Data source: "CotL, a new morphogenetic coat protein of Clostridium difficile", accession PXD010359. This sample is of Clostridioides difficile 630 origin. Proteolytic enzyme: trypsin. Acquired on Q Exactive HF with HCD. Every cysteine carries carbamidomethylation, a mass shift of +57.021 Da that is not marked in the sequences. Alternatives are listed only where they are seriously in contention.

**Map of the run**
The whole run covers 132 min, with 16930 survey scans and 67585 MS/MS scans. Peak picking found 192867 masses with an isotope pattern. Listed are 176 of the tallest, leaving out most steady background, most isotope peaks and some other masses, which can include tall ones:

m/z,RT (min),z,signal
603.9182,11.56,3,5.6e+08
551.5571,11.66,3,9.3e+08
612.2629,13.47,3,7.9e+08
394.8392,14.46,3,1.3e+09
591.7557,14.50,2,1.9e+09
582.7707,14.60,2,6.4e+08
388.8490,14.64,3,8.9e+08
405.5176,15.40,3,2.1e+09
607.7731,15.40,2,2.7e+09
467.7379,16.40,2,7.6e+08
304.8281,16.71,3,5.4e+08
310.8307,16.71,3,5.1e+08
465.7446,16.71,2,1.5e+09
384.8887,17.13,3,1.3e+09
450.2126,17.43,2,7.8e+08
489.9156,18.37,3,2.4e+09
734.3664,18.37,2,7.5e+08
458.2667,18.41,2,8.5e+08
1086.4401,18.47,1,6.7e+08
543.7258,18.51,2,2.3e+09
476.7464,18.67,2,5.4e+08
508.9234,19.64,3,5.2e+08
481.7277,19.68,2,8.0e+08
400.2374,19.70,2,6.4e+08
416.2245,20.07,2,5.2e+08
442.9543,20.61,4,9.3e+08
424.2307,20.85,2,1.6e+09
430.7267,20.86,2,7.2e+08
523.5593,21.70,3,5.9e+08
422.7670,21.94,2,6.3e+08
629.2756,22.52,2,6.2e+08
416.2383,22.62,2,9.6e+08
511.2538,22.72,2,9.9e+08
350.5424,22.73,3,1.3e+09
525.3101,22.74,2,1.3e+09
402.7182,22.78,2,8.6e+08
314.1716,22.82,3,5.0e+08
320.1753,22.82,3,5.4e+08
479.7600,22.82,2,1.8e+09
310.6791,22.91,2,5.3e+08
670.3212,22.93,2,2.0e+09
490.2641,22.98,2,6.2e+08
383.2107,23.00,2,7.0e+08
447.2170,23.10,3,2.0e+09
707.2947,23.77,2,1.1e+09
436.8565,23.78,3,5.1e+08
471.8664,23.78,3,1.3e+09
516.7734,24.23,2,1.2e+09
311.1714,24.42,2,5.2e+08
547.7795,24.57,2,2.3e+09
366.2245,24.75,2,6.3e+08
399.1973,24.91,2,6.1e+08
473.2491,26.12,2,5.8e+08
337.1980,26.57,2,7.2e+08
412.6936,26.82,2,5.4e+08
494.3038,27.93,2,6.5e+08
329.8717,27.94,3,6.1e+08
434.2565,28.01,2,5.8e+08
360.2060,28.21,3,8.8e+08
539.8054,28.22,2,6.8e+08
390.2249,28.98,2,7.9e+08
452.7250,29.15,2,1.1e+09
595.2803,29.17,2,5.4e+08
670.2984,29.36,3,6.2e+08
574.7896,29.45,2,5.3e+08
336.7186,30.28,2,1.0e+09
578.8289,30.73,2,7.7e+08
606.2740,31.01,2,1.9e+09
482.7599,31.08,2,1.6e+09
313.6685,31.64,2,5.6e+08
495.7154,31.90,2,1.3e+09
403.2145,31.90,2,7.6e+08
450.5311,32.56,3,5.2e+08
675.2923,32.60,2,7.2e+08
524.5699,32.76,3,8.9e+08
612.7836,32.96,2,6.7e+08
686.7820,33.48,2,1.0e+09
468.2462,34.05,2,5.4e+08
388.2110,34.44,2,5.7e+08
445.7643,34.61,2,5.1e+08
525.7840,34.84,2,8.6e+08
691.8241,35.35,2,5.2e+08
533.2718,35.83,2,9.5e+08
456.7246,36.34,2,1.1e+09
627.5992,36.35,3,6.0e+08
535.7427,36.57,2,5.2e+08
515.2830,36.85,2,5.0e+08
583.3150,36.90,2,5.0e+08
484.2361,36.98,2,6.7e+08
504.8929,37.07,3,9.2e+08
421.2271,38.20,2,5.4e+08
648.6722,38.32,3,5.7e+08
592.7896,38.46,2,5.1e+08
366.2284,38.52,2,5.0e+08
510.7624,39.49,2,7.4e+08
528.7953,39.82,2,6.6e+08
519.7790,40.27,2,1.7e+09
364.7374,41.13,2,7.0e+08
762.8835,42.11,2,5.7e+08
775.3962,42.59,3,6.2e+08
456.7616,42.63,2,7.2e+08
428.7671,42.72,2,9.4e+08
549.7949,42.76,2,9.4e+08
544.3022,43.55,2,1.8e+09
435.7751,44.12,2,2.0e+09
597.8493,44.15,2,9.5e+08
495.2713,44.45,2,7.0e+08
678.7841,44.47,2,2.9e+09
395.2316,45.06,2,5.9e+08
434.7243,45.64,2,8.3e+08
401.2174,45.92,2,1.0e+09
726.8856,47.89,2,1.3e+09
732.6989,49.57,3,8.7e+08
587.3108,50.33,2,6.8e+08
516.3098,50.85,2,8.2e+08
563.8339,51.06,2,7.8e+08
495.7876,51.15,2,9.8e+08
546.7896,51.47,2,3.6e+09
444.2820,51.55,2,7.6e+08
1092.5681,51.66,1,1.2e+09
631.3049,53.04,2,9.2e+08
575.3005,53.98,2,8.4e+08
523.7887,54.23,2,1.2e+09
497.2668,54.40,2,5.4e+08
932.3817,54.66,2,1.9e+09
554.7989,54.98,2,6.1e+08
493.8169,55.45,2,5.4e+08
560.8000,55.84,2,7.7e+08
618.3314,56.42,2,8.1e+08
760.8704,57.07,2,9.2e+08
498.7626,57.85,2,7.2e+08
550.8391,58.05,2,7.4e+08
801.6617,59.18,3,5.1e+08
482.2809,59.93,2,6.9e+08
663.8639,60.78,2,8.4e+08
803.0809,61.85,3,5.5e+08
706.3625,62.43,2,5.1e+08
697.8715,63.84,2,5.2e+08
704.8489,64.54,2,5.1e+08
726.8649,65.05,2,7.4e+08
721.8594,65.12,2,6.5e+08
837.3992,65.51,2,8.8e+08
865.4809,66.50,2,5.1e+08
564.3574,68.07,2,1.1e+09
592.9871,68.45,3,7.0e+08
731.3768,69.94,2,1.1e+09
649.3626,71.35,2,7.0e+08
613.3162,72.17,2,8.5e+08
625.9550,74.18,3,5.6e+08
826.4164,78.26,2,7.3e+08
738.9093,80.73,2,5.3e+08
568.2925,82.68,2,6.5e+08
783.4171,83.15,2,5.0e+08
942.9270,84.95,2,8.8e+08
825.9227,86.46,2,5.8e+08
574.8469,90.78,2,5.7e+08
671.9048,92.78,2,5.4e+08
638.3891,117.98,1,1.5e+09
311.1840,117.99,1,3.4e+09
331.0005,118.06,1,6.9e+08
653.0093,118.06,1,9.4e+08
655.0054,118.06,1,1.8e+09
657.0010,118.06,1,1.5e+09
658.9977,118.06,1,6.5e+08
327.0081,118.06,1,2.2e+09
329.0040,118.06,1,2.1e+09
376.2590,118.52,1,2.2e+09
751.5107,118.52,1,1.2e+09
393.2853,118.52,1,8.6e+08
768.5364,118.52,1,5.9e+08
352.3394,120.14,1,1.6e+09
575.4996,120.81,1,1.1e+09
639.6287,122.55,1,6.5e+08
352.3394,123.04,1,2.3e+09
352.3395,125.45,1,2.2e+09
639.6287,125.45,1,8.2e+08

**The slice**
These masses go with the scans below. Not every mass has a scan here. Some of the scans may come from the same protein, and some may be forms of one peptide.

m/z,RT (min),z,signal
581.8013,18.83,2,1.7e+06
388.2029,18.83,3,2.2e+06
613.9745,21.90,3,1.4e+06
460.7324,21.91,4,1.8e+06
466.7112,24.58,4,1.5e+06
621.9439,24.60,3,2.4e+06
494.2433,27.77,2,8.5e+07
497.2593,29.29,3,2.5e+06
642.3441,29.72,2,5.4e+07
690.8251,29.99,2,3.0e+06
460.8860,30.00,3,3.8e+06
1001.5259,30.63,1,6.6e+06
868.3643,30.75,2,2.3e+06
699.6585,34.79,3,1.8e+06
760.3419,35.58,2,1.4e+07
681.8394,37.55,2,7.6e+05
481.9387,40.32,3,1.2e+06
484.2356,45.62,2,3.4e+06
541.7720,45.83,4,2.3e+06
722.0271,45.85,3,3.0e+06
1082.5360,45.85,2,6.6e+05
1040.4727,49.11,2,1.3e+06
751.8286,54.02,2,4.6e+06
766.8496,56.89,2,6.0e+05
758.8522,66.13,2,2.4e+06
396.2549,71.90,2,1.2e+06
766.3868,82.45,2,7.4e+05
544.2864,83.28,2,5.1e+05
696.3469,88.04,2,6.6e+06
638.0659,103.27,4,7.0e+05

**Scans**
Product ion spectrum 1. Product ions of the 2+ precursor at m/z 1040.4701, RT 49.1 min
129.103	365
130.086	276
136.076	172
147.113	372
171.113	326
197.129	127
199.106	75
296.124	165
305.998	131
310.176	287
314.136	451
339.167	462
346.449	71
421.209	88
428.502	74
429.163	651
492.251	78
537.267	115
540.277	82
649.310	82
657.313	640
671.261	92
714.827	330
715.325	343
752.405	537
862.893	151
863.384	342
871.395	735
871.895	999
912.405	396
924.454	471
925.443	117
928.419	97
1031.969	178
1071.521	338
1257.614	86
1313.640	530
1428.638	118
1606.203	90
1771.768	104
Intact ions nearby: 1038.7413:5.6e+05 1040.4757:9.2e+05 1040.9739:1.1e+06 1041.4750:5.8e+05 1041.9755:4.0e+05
Explained peaks:
y1-H2O+	129.103
y1-NH3+	130.086
Imm-Y	136.076
y1+	147.113
internal PT-CO	171.113
a2+	197.129
internal PT	199.106
internal PTD-H2O	296.124
y2+	310.176
internal PTD	314.136
b3+	339.167
y3-NH3+	421.209
internal PTDD	429.163
b5+	537.267
y12++	657.313
y13++	714.827
y13++ isotope	715.325
y6+	752.405
y16++	871.395
y16++ isotope	871.895
y8+	924.454
y17++	928.419
parent-NH3++	1031.969
y9+	1071.521
y13+	1428.638
Peptide: [-17.0265]-QINPTDDGGQFGDRGTQYK (confidence 0.99)
Source protein: Multifunctional fusion protein (msrAB, Q185V3)

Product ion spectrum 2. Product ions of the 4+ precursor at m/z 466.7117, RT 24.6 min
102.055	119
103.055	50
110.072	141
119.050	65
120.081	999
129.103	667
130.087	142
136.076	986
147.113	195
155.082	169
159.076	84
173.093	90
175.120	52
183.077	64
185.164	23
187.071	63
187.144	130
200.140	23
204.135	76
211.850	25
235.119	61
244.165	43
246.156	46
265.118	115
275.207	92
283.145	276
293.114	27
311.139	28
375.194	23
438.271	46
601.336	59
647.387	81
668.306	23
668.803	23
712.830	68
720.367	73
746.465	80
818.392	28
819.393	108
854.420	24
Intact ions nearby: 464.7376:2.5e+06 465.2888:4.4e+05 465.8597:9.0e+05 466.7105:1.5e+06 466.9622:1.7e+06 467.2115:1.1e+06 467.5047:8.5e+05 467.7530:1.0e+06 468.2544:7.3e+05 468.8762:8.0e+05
Explained peaks:
Imm-E	102.055
Imm-H	110.072
Imm-F	120.081
y1-H2O+	129.103
y1-NH3+	130.087
Imm-Y	136.076
y1+	147.113
internal YE-CO	265.118
y2+	275.207
a2+	283.145
internal YE	293.114
b2+	311.139
y3+	438.271
y4+	601.336
y10-H2O++	668.306
y10-H2O++ isotope	668.803
y11++	712.830
Peptide: FYEAEENHQDYYKK (confidence 0.90)
Source protein: Multifunctional fusion protein (msrAB, Q185V3)

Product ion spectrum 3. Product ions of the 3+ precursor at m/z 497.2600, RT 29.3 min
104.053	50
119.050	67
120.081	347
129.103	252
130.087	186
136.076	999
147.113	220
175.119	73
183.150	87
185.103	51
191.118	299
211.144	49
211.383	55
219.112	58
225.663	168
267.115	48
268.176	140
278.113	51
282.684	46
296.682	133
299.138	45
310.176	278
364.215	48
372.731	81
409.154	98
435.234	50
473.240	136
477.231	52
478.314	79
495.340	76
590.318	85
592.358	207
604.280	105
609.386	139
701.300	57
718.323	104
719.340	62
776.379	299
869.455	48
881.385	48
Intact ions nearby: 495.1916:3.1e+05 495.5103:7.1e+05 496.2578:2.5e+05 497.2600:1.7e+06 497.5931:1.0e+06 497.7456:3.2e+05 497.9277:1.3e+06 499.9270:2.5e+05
Explained peaks:
Imm-M	104.053
y1-H2O+	129.103
y1-NH3+	130.087
Imm-Y	136.076
y1+	147.113
internal PL-CO	183.150
internal PL	211.144
b2-NH3+	268.176
internal NY	278.113
b5-NH3++	296.682
y2+	310.176
internal YNM	409.154
b7-NH3++	435.234
y3+	473.240
b4-NH3+	478.314
b4+	495.340
b5-NH3+	592.358
y4+	604.280
b5+	609.386
y5-NH3+	701.300
y5+	718.323
y6+	881.385
Peptide: KRPLNYNMYYK (confidence 0.99)
Source protein: Multifunctional fusion protein (msrAB, Q185V3)

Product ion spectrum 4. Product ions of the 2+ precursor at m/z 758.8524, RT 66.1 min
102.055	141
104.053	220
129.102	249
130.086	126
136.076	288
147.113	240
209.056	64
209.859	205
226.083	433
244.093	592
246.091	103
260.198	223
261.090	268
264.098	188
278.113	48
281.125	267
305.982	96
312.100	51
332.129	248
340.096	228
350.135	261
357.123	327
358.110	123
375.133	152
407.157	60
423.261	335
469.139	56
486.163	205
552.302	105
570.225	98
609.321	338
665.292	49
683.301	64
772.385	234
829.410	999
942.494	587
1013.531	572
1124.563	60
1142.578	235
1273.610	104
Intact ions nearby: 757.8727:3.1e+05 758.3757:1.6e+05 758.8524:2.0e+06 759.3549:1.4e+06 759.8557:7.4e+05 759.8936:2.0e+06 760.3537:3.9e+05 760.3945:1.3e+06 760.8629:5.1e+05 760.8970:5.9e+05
Explained peaks:
a1+	102.055
Imm-M	104.053
y1-H2O+	129.102
y1-NH3+	130.086
Imm-Y	136.076
y1+	147.113
b2-H2O+	226.083
b2+	244.093
internal NM	246.091
y2+	260.198
internal ME	261.090
internal GYG	278.113
internal MEA	332.129
internal YGE	350.135
b3-H2O+	357.123
b3-NH3+	358.110
b3+	375.133
internal GYGE	407.157
y3+	423.261
b4-H2O+	486.163
y4+	552.302
y5+	609.321
y6+	772.385
y7+	829.410
y8+	942.494
y9+	1013.531
y10-H2O+	1124.563
y10+	1142.578
y11+	1273.610
Peptide: ENMEALGYGEYLK (confidence 0.99)
Source protein: Multifunctional fusion protein (msrAB, Q185V3)

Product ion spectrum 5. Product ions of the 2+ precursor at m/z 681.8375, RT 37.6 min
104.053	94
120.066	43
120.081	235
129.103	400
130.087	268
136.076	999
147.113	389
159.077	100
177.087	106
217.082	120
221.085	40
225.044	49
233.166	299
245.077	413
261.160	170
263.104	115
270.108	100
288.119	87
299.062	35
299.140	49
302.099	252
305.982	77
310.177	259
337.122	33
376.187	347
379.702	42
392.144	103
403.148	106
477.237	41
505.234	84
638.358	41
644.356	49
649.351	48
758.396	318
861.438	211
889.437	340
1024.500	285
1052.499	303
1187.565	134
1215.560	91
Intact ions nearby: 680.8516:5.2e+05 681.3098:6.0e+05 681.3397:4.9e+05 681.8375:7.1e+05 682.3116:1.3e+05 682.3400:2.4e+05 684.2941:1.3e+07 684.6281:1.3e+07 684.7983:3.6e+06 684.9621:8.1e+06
Explained peaks:
Imm-M	104.053
y1-H2O+	129.103
y1-NH3+	130.087
Imm-Y	136.076
y1+	147.113
y2+	310.177
b6++	379.702
b5+	644.356
b6+	758.396
a7+	861.438
b7+	889.437
a8+	1024.500
b8+	1052.499
a9+	1187.565
b9+	1215.560
Peptide: RPLNYNMYYK isolated at M+1 (confidence 0.99)
Source protein: Multifunctional fusion protein (msrAB, Q185V3)

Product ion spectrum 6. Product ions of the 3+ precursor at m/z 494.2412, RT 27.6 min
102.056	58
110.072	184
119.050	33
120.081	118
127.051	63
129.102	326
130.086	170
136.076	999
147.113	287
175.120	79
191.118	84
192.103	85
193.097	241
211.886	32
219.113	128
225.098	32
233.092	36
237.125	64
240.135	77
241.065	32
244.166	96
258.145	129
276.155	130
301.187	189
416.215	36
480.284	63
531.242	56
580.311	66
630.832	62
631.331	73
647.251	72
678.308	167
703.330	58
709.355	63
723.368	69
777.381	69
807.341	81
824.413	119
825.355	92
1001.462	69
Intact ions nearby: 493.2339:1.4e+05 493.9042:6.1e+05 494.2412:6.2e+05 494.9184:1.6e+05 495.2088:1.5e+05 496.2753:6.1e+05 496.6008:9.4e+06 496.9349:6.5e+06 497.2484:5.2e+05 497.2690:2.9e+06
Explained peaks:
Imm-H	110.072
Imm-F	120.081
y1-H2O+	129.102
y1-NH3+	130.086
y1+	147.113
y2+	244.166
y3+	301.187
y4+	416.215
y5+	531.242
y6+	678.308
b7+	703.330
y7+	777.381
Peptide: GNSHLGHVFDDGPK isolated at M+1 (confidence 0.90)
Source protein: Multifunctional fusion protein (msrAB, Q185V3)

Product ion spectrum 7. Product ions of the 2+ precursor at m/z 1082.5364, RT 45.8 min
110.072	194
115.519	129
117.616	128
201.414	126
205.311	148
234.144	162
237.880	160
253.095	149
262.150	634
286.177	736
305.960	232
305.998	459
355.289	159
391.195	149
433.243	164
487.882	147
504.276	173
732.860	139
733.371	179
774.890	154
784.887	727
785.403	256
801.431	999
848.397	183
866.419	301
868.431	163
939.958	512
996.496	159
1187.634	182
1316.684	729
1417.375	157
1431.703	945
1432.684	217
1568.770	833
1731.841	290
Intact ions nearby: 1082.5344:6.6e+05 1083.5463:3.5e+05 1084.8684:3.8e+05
Explained peaks:
Imm-H	110.072
internal HD	253.095
y2+	262.150
b3+	286.177
y3+	391.195
b4+	433.243
y4+	504.276
b6+	733.371
y13++	784.887
y7-NH3+	785.403
b7+	848.397
y14++	866.419
y15++	939.958
y16++	996.496
y10+	1187.634
y11+	1316.684
y12+	1431.703
y13+	1568.770
y14+	1731.841
Peptide: TAIFYHDEEQKNIALESR (confidence 0.99)
Source protein: Multifunctional fusion protein (msrAB, Q185V3)

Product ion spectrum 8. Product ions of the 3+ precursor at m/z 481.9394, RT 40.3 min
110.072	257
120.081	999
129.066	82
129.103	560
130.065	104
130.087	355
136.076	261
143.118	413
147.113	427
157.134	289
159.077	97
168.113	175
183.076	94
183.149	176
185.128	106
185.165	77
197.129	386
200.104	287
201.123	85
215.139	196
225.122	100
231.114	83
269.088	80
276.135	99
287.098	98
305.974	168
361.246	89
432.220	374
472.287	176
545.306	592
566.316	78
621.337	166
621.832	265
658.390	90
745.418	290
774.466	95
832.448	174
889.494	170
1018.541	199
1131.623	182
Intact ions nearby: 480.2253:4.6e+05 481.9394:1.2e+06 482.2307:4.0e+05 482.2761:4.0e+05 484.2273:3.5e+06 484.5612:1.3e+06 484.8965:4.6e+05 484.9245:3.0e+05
Explained peaks:
y1-H2O+	129.103
y1-NH3+	130.087
y1+	147.113
a2+	157.134
b2+	185.128
y3+	361.246
y10++	566.316
y11-H2O++	621.337
y11-NH3++	621.832
y7+	774.466
y8+	889.494
y9+	1018.541
y10+	1131.623
Peptide: IAQLEDGEKVTIK (confidence 0.99)
Source protein: ATP-dependent DNA helicase RecG (recG, Q182P8)

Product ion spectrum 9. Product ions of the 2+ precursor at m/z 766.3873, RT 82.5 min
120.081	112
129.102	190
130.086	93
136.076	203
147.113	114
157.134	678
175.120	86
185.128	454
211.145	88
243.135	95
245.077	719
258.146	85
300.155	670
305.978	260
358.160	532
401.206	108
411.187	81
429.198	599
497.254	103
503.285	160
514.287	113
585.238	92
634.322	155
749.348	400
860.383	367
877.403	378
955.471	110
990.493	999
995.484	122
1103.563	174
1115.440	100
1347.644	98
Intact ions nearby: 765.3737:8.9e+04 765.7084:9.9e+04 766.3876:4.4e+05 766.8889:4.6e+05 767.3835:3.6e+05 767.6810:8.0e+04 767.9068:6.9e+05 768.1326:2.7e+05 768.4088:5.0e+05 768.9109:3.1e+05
Explained peaks:
y1-H2O+	129.102
y1-NH3+	130.086
y1+	147.113
a2+	157.134
b2+	185.128
internal EI	243.135
internal DE	245.077
y2-H2O+	258.146
b3+	300.155
internal LDE	358.160
a4+	401.206
b4-H2O+	411.187
b4+	429.198
y4+	503.285
y5+	634.322
y6+	749.348
y7-NH3+	860.383
y7+	877.403
y8+	990.493
y11+	1347.644
Peptide: ALDEIIQDMNLEK (confidence 0.99)
Source protein: ATP-dependent DNA helicase RecG (recG, Q182P8)

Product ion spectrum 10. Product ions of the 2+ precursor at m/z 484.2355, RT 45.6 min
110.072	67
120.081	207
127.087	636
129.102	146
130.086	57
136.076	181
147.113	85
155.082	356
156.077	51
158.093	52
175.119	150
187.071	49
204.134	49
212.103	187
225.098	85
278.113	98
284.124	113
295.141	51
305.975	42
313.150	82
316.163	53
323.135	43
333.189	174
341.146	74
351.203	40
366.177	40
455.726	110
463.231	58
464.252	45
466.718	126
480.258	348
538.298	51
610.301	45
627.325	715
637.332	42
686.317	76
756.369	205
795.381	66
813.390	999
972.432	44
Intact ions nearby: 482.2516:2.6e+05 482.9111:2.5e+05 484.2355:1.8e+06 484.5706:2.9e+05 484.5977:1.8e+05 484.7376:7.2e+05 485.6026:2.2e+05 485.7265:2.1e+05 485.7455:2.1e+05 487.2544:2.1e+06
Explained peaks:
Imm-F	120.081
a2+	127.087
b2+	155.082
y1-NH3+	158.093
y1+	175.119
internal GE	187.071
b3+	212.103
internal PGE	284.124
a4+	313.150
y3-NH3+	316.163
b4-H2O+	323.135
y3+	333.189
b4+	341.146
y8++	455.726
y4-NH3+	463.231
y4+	480.258
y5-NH3+	610.301
y5+	627.325
y6+	756.369
y7-H2O+	795.381
y7+	813.390
Peptide: GPGEFFGTR (confidence 0.99)
Source protein: ATP-dependent DNA helicase RecG (recG, Q182P8)

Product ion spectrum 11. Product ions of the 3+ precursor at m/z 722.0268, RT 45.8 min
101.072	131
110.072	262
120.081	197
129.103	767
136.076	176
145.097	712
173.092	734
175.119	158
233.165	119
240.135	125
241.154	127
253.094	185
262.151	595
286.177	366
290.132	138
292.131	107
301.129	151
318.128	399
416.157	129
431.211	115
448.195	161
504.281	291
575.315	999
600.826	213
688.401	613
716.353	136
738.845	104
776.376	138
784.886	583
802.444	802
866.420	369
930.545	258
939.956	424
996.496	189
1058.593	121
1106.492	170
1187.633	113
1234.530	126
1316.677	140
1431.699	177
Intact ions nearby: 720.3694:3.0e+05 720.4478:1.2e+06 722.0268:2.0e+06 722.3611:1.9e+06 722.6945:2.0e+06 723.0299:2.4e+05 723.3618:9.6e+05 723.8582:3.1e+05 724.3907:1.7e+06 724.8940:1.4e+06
Same neutral mass as scan 7, in a different charge state and at about the same time. The peaks in common include scan 7's y4+, y10+, y11+, y12+, y13++, y14++, y15++ and y16++.
Explained peaks:
Imm-Q	101.072
Imm-H	110.072
Imm-F	120.081
Imm-Y	136.076
a2+	145.097
b2+	173.092
y1+	175.119
internal HD	253.094
y2+	262.151
b3+	286.177
internal YH	301.129
internal YHD	416.157
y4+	504.281
y5+	575.315
y6+	688.401
y12++	716.353
b12++	738.845
y13-NH3++	776.376
y13++	784.886
y7+	802.444
y14++	866.420
y8+	930.545
y15++	939.956
y16++	996.496
y9+	1058.593
b9+	1106.492
y10+	1187.633
b10+	1234.530
y11+	1316.677
y12+	1431.699
Peptide: TAIFYHDEEQKNIALESR (confidence 0.99)
Source protein: Multifunctional fusion protein (msrAB, Q185V3)

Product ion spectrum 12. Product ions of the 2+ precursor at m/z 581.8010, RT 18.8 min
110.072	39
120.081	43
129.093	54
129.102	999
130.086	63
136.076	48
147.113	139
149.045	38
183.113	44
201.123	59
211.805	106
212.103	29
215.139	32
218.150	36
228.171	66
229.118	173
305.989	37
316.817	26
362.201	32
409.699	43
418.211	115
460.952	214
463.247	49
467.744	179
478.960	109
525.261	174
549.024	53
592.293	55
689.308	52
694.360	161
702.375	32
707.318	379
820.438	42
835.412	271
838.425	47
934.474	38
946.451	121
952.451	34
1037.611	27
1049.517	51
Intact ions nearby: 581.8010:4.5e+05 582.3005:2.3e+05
Explained peaks:
y1-H2O+	129.102
y1-NH3+	130.086
y1+	147.113
a2+	201.123
y2+	218.150
internal VK	228.171
b2+	229.118
y4+	362.201
y8-NH3++	409.699
y8++	418.211
y5+	463.247
y9++	467.744
y10++	525.261
y6+	592.293
y7-H2O+	689.308
y7+	707.318
y8+	835.412
y9+	934.474
y10+	1049.517
Peptide: IDVKDETGSAK (confidence 0.99)
Source protein: ATP-dependent DNA helicase RecG (recG, Q182P8)

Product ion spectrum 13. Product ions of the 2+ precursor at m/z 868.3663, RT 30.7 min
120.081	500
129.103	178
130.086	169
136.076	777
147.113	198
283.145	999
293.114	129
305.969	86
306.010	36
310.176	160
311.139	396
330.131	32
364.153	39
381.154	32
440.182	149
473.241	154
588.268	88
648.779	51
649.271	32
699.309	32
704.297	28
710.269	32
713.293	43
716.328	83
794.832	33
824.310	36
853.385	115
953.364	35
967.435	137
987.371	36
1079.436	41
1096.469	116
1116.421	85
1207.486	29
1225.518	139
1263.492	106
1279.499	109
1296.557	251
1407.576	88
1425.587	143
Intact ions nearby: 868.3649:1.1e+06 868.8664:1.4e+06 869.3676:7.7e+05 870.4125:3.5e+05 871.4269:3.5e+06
Against scan 2, this peptide measures about 128.10 Da lighter. Recurring here: scan 2's b2+ and y1+. Shifted by that mass, divided by the ion's charge: that scan's y3+ to 310.176 (y2+ here), y4+ to 473.241 (y3+ here), y11++ to 648.779 (y10++ here).
Explained peaks:
Imm-F	120.081
y1-H2O+	129.103
y1-NH3+	130.086
Imm-Y	136.076
y1+	147.113
a2+	283.145
internal YE	293.114
y2+	310.176
b2+	311.139
internal EAE	330.131
internal YEA	364.153
internal ENH	381.154
b3+	440.182
y3+	473.241
y4+	588.268
y10++	648.779
y11-H2O++	704.297
y11++	713.293
y5+	716.328
y12++	794.832
y6+	853.385
y7+	967.435
y8-NH3+	1079.436
y8+	1096.469
y9+	1225.518
b10+	1263.492
y10+	1296.557
y11-H2O+	1407.576
y11+	1425.587
Peptide: FYEAEENHQDYYK (confidence 0.99)
Source protein: Multifunctional fusion protein (msrAB, Q185V3)

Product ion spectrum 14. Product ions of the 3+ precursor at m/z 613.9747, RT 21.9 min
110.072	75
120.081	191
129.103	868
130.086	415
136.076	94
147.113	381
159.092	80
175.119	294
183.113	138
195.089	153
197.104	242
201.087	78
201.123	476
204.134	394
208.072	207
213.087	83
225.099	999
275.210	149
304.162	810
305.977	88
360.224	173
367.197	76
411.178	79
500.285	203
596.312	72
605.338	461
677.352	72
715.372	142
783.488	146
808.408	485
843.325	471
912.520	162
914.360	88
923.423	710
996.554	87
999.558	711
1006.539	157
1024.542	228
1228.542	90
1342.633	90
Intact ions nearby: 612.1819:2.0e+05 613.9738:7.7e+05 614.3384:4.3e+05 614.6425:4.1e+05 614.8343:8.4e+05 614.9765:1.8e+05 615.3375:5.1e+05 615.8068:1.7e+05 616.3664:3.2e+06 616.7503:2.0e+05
Explained peaks:
Imm-H	110.072
y1-H2O+	129.103
y1-NH3+	130.086
y1+	147.113
Imm-W	159.092
a2+	197.104
b2+	225.099
y2+	275.210
b3+	411.178
y12++	715.372
y13++	808.408
Peptide: SHWDGNNINREELKK (confidence 0.90)
Source protein: Multifunctional fusion protein (msrAB, Q185V3)

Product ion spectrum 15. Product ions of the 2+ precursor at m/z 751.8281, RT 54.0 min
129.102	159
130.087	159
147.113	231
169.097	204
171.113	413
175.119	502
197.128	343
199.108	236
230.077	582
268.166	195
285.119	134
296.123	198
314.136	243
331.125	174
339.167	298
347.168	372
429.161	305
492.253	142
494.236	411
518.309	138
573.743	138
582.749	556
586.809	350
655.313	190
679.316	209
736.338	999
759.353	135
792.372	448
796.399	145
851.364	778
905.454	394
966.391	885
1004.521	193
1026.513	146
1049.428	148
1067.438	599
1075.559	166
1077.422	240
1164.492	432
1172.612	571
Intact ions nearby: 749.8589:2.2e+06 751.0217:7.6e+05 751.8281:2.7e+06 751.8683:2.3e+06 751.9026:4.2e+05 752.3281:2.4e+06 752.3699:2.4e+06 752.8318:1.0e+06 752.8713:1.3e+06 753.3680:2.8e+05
Relative to scan 1, the neutral mass is about 577.28 Da lighter. The peaks in common include scan 1's b3+. Shifted by that mass, divided by the ion's charge: scan 1's y6+ to 175.119 (y1+ here), y8+ to 347.168 (y3+ here), y9+ to 494.236 (y4+ here), y13+ to 851.364 (y8+ here), y16++ to 582.749 (y11++ here).
Explained peaks:
internal PT-CO	171.113
y1+	175.119
a2+	197.128
internal PT	199.108
internal PTD-H2O	296.123
internal PTD	314.136
b3+	339.167
y3+	347.168
internal PTDD	429.161
y4+	494.236
y11-H2O++	573.743
y11++	582.749
y6+	679.316
y7+	736.338
y8+	851.364
y9+	966.391
y10-H2O+	1049.428
y10+	1067.438
y11+	1164.492
Peptide: [-17.0265]-QINPTDDGGQFGDR (confidence 0.99)
Source protein: Multifunctional fusion protein (msrAB, Q185V3)
Likely also present: DNTPAVIHYDMVK (2+, m/z 751.87): y1+ 147.113, b2+ 230.077, b3+ 331.125, y5+ 655.313, y6+ 792.372, y7+ 905.454, y8+ 1004.521, y9+ 1075.559, y10+ 1172.612

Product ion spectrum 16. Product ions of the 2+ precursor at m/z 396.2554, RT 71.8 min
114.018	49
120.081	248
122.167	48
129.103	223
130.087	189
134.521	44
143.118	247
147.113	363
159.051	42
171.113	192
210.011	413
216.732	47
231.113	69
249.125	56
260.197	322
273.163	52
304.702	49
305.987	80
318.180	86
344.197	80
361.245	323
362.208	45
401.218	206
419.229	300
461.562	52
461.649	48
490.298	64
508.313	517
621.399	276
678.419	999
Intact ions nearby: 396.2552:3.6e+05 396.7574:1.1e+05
Explained peaks:
Imm-F	120.081
y1-H2O+	129.103
y1-NH3+	130.087
a2+	143.118
y1+	147.113
b2+	171.113
internal FT-H2O	231.113
internal FT	249.125
y2+	260.197
internal GIF	318.180
internal IFT-H2O	344.197
y3+	361.245
internal IFT	362.208
internal GIFT	419.229
y4-H2O+	490.298
y4+	508.313
y5+	621.399
y6+	678.419
Peptide: LGIFTLK (confidence 0.99)
Source protein: ATP-dependent DNA helicase RecG (recG, Q182P8)

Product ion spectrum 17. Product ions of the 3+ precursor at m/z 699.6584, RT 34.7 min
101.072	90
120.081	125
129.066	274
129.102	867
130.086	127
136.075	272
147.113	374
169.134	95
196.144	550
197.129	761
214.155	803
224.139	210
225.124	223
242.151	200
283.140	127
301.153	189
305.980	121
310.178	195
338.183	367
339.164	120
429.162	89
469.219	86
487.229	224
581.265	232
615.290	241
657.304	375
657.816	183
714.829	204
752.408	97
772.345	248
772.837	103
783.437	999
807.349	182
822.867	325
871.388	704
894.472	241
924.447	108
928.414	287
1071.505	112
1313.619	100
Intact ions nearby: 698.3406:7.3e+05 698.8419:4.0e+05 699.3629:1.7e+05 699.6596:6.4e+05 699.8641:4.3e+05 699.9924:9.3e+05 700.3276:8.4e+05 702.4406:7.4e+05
Against scan 1, this peptide measures about 17.03 Da heavier. Recurring here: that scan's y2+, y6+, y8+, y9+, y12++, y13++, y16++ and y17++.
Explained peaks:
a1+	101.072
Imm-F	120.081
y1-H2O+	129.102
y1-NH3+	130.086
Imm-Y	136.075
y1+	147.113
a2+	214.155
b2-H2O+	224.139
b2-NH3+	225.124
b2+	242.151
y2+	310.178
b3-H2O+	338.183
b3-NH3+	339.164
internal PTDD	429.162
y16+++	581.265
y12++	657.304
y13++	714.829
y6+	752.408
y14++	772.345
y15++	822.867
y16++	871.388
y8+	924.447
y17++	928.414
y9+	1071.505
y12+	1313.619
Peptide: QINPTDDGGQFGDRGTQYK (confidence 0.99)
Source protein: Multifunctional fusion protein (msrAB, Q185V3)

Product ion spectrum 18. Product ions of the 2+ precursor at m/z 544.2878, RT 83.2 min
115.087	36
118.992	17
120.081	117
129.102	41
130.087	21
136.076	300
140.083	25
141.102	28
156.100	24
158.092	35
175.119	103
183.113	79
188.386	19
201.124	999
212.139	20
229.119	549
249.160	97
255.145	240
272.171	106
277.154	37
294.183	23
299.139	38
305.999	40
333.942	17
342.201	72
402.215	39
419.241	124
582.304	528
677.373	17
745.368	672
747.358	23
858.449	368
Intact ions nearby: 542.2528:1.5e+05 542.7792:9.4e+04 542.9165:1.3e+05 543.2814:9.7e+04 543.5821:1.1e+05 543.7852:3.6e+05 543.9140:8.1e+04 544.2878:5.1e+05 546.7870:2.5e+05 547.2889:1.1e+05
Explained peaks:
Imm-F	120.081
Imm-Y	136.076
y1-NH3+	158.092
y1+	175.119
a2+	201.124
b2+	229.119
internal LY-CO	249.160
y2-NH3+	255.145
y2+	272.171
internal LY	277.154
b3+	342.201
y3-NH3+	402.215
y3+	419.241
y4+	582.304
y5+	745.368
y6+	858.449
Peptide: DLLYYFPR isolated at M+1 (confidence 0.99)
Source protein: ATP-dependent DNA helicase RecG (recG, Q182P8)

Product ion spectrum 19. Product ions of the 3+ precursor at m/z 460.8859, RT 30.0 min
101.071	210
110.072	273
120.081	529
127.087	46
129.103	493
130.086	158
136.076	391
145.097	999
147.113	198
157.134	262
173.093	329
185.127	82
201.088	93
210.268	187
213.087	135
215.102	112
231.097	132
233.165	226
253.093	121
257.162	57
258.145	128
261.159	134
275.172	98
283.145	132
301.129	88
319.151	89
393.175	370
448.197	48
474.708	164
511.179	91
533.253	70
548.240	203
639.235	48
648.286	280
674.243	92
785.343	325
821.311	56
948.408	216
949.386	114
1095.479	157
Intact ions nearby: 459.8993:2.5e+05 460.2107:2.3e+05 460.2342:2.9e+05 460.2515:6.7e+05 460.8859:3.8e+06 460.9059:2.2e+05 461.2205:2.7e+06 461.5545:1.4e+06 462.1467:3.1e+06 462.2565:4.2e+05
Compared with scan 7, this peptide measures about 783.42 Da lighter. Moved by the same mass, divided by the ion's charge: that scan's y11+ to 533.253 (y4+ here), y12+ to 648.286 (y5+ here), y13+ to 785.343 (y6+ here), y13++ to 393.175 (y6++ here), y14+ to 948.408 (y7+ here).
Explained peaks:
Imm-Q	101.071
Imm-H	110.072
Imm-F	120.081
y1-H2O+	129.103
y1-NH3+	130.086
Imm-Y	136.076
a2+	145.097
y1+	147.113
internal AI-CO	157.134
b2+	173.093
internal AI	185.127
internal IF-CO	233.165
internal HD	253.093
y2-H2O+	257.162
y2-NH3+	258.145
internal IF	261.159
y2+	275.172
internal YH	301.129
y6++	393.175
internal FYH	448.197
y7++	474.708
internal HDEE	511.179
y4+	533.253
y8++	548.240
y5+	648.286
y6+	785.343
y7+	948.408
y8+	1095.479
Peptide: TAIFYHDEEQK (confidence 0.99)
Source protein: Multifunctional fusion protein (msrAB, Q185V3)

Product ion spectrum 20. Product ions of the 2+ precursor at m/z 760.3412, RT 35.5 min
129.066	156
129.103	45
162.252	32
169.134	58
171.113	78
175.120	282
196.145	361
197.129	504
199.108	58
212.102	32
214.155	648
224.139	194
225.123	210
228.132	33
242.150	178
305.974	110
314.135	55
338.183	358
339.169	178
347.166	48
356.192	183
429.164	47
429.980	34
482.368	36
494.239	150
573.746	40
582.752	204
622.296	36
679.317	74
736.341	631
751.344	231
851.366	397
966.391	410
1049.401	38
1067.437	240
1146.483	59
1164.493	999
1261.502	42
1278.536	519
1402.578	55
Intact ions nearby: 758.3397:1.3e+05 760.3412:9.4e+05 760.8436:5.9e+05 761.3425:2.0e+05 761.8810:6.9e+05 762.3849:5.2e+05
Relative to scan 15, this peptide measures about 17.03 Da heavier. Shared peaks include that scan's y4+, y6+, y7+, y8+, y9+, y10+, y11+ and y11++. Moved by the same mass: scan 15's b3+ to 356.192.
Explained peaks:
internal PT-CO	171.113
y1+	175.120
internal PT	199.108
internal NP	212.102
a2+	214.155
b2-H2O+	224.139
b2-NH3+	225.123
internal IN	228.132
b2+	242.150
internal PTD	314.135
b3-H2O+	338.183
b3-NH3+	339.169
y3+	347.166
b3+	356.192
internal PTDD	429.164
y4+	494.239
y11-H2O++	573.746
y11++	582.752
y5+	622.296
y6+	679.317
y7+	736.341
parent-H2O++	751.344
y8+	851.366
y9+	966.391
y10+	1067.437
y11-H2O+	1146.483
y11+	1164.493
y12-NH3+	1261.502
y12+	1278.536
Peptide: QINPTDDGGQFGDR (confidence 0.99)
Source protein: Multifunctional fusion protein (msrAB, Q185V3)

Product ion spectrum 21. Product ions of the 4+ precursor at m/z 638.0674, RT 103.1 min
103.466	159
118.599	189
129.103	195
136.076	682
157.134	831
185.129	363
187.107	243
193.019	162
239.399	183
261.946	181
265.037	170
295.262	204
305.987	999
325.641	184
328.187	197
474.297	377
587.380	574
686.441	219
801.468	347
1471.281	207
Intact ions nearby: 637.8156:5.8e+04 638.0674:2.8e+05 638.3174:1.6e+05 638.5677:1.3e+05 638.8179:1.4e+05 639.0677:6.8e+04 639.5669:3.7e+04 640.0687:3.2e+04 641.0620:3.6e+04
Explained peaks: none made
Peptide: no reliable match

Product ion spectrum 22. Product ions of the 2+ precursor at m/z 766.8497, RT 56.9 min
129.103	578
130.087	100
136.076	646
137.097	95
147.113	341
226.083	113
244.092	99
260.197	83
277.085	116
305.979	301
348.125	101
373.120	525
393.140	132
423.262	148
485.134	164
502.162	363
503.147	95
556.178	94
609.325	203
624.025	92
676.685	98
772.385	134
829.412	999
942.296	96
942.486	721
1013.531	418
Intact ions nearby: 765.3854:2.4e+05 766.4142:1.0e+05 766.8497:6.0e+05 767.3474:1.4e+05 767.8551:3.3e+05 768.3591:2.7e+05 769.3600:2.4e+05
Against scan 4, the neutral mass is about 15.99 Da heavier. Recurring here: scan 4's y1+, y2+, y3+, y5+, y6+, y7+, y8+ and y9+.
Explained peaks:
y1-H2O+	129.103
y1-NH3+	130.087
Imm-Y	136.076
y1+	147.113
b2-H2O+	226.083
b2+	244.092
y2+	260.197
internal M[+15.9949]E	277.085
internal M[+15.9949]EA	348.125
b3-H2O+	373.120
y3+	423.262
b4-H2O+	502.162
b4-NH3+	503.147
y5+	609.325
y6+	772.385
y7+	829.412
y8+	942.486
y9+	1013.531
Peptide: ENM[+15.9949]EALGYGEYLK (confidence 0.99)
Source protein: Multifunctional fusion protein (msrAB, Q185V3)

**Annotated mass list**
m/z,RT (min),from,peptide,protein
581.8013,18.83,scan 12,IDVKDETGSAK,recG
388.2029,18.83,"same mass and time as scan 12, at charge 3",IDVKDETGSAK,recG
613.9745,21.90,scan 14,SHWDGNNINREELKK,msrAB
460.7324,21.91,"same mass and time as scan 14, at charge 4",SHWDGNNINREELKK,msrAB
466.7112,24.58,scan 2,FYEAEENHQDYYKK,msrAB
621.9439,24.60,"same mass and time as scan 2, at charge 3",FYEAEENHQDYYKK,msrAB
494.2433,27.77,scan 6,GNSHLGHVFDDGPK isolated at M+1,msrAB
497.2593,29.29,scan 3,KRPLNYNMYYK,msrAB
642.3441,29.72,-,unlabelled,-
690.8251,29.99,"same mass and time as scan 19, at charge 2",TAIFYHDEEQK,msrAB
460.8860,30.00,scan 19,TAIFYHDEEQK,msrAB
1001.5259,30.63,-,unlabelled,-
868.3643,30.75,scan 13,FYEAEENHQDYYK,msrAB
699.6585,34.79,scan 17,QINPTDDGGQFGDRGTQYK,msrAB
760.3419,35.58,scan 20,QINPTDDGGQFGDR,msrAB
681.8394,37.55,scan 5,RPLNYNMYYK isolated at M+1,msrAB
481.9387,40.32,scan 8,IAQLEDGEKVTIK,recG
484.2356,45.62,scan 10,GPGEFFGTR,recG
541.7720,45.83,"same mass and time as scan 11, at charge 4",TAIFYHDEEQKNIALESR,msrAB
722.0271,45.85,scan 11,TAIFYHDEEQKNIALESR,msrAB
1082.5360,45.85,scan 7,TAIFYHDEEQKNIALESR,msrAB
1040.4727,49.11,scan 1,[-17.0265]-QINPTDDGGQFGDRGTQYK,msrAB
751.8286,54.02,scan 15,[-17.0265]-QINPTDDGGQFGDR,msrAB
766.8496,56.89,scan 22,ENM[+15.9949]EALGYGEYLK,msrAB
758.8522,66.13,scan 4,ENMEALGYGEYLK,msrAB
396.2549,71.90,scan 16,LGIFTLK,recG
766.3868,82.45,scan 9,ALDEIIQDMNLEK,recG
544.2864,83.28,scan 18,DLLYYFPR isolated at M+1,recG
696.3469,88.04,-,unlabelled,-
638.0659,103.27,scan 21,unlabelled,-

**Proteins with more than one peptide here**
- Scans 1, 2, 3, 4, 5, 6, 7, 11, 13, 14, 15, 17, 19, 20 and 22: 11 peptides of Multifunctional fusion protein (msrAB, Q185V3). These scans cover residues 79-115, 138-161, 171-185, 271-284 and 304-316 of its 319 residues.
- Scans 8, 9, 10, 12, 16 and 18: 6 peptides of ATP-dependent DNA helicase RecG (recG, Q182P8). These scans cover residues 25-39, 50-62, 82-92, 265-277 and 616-624 of its 686 residues.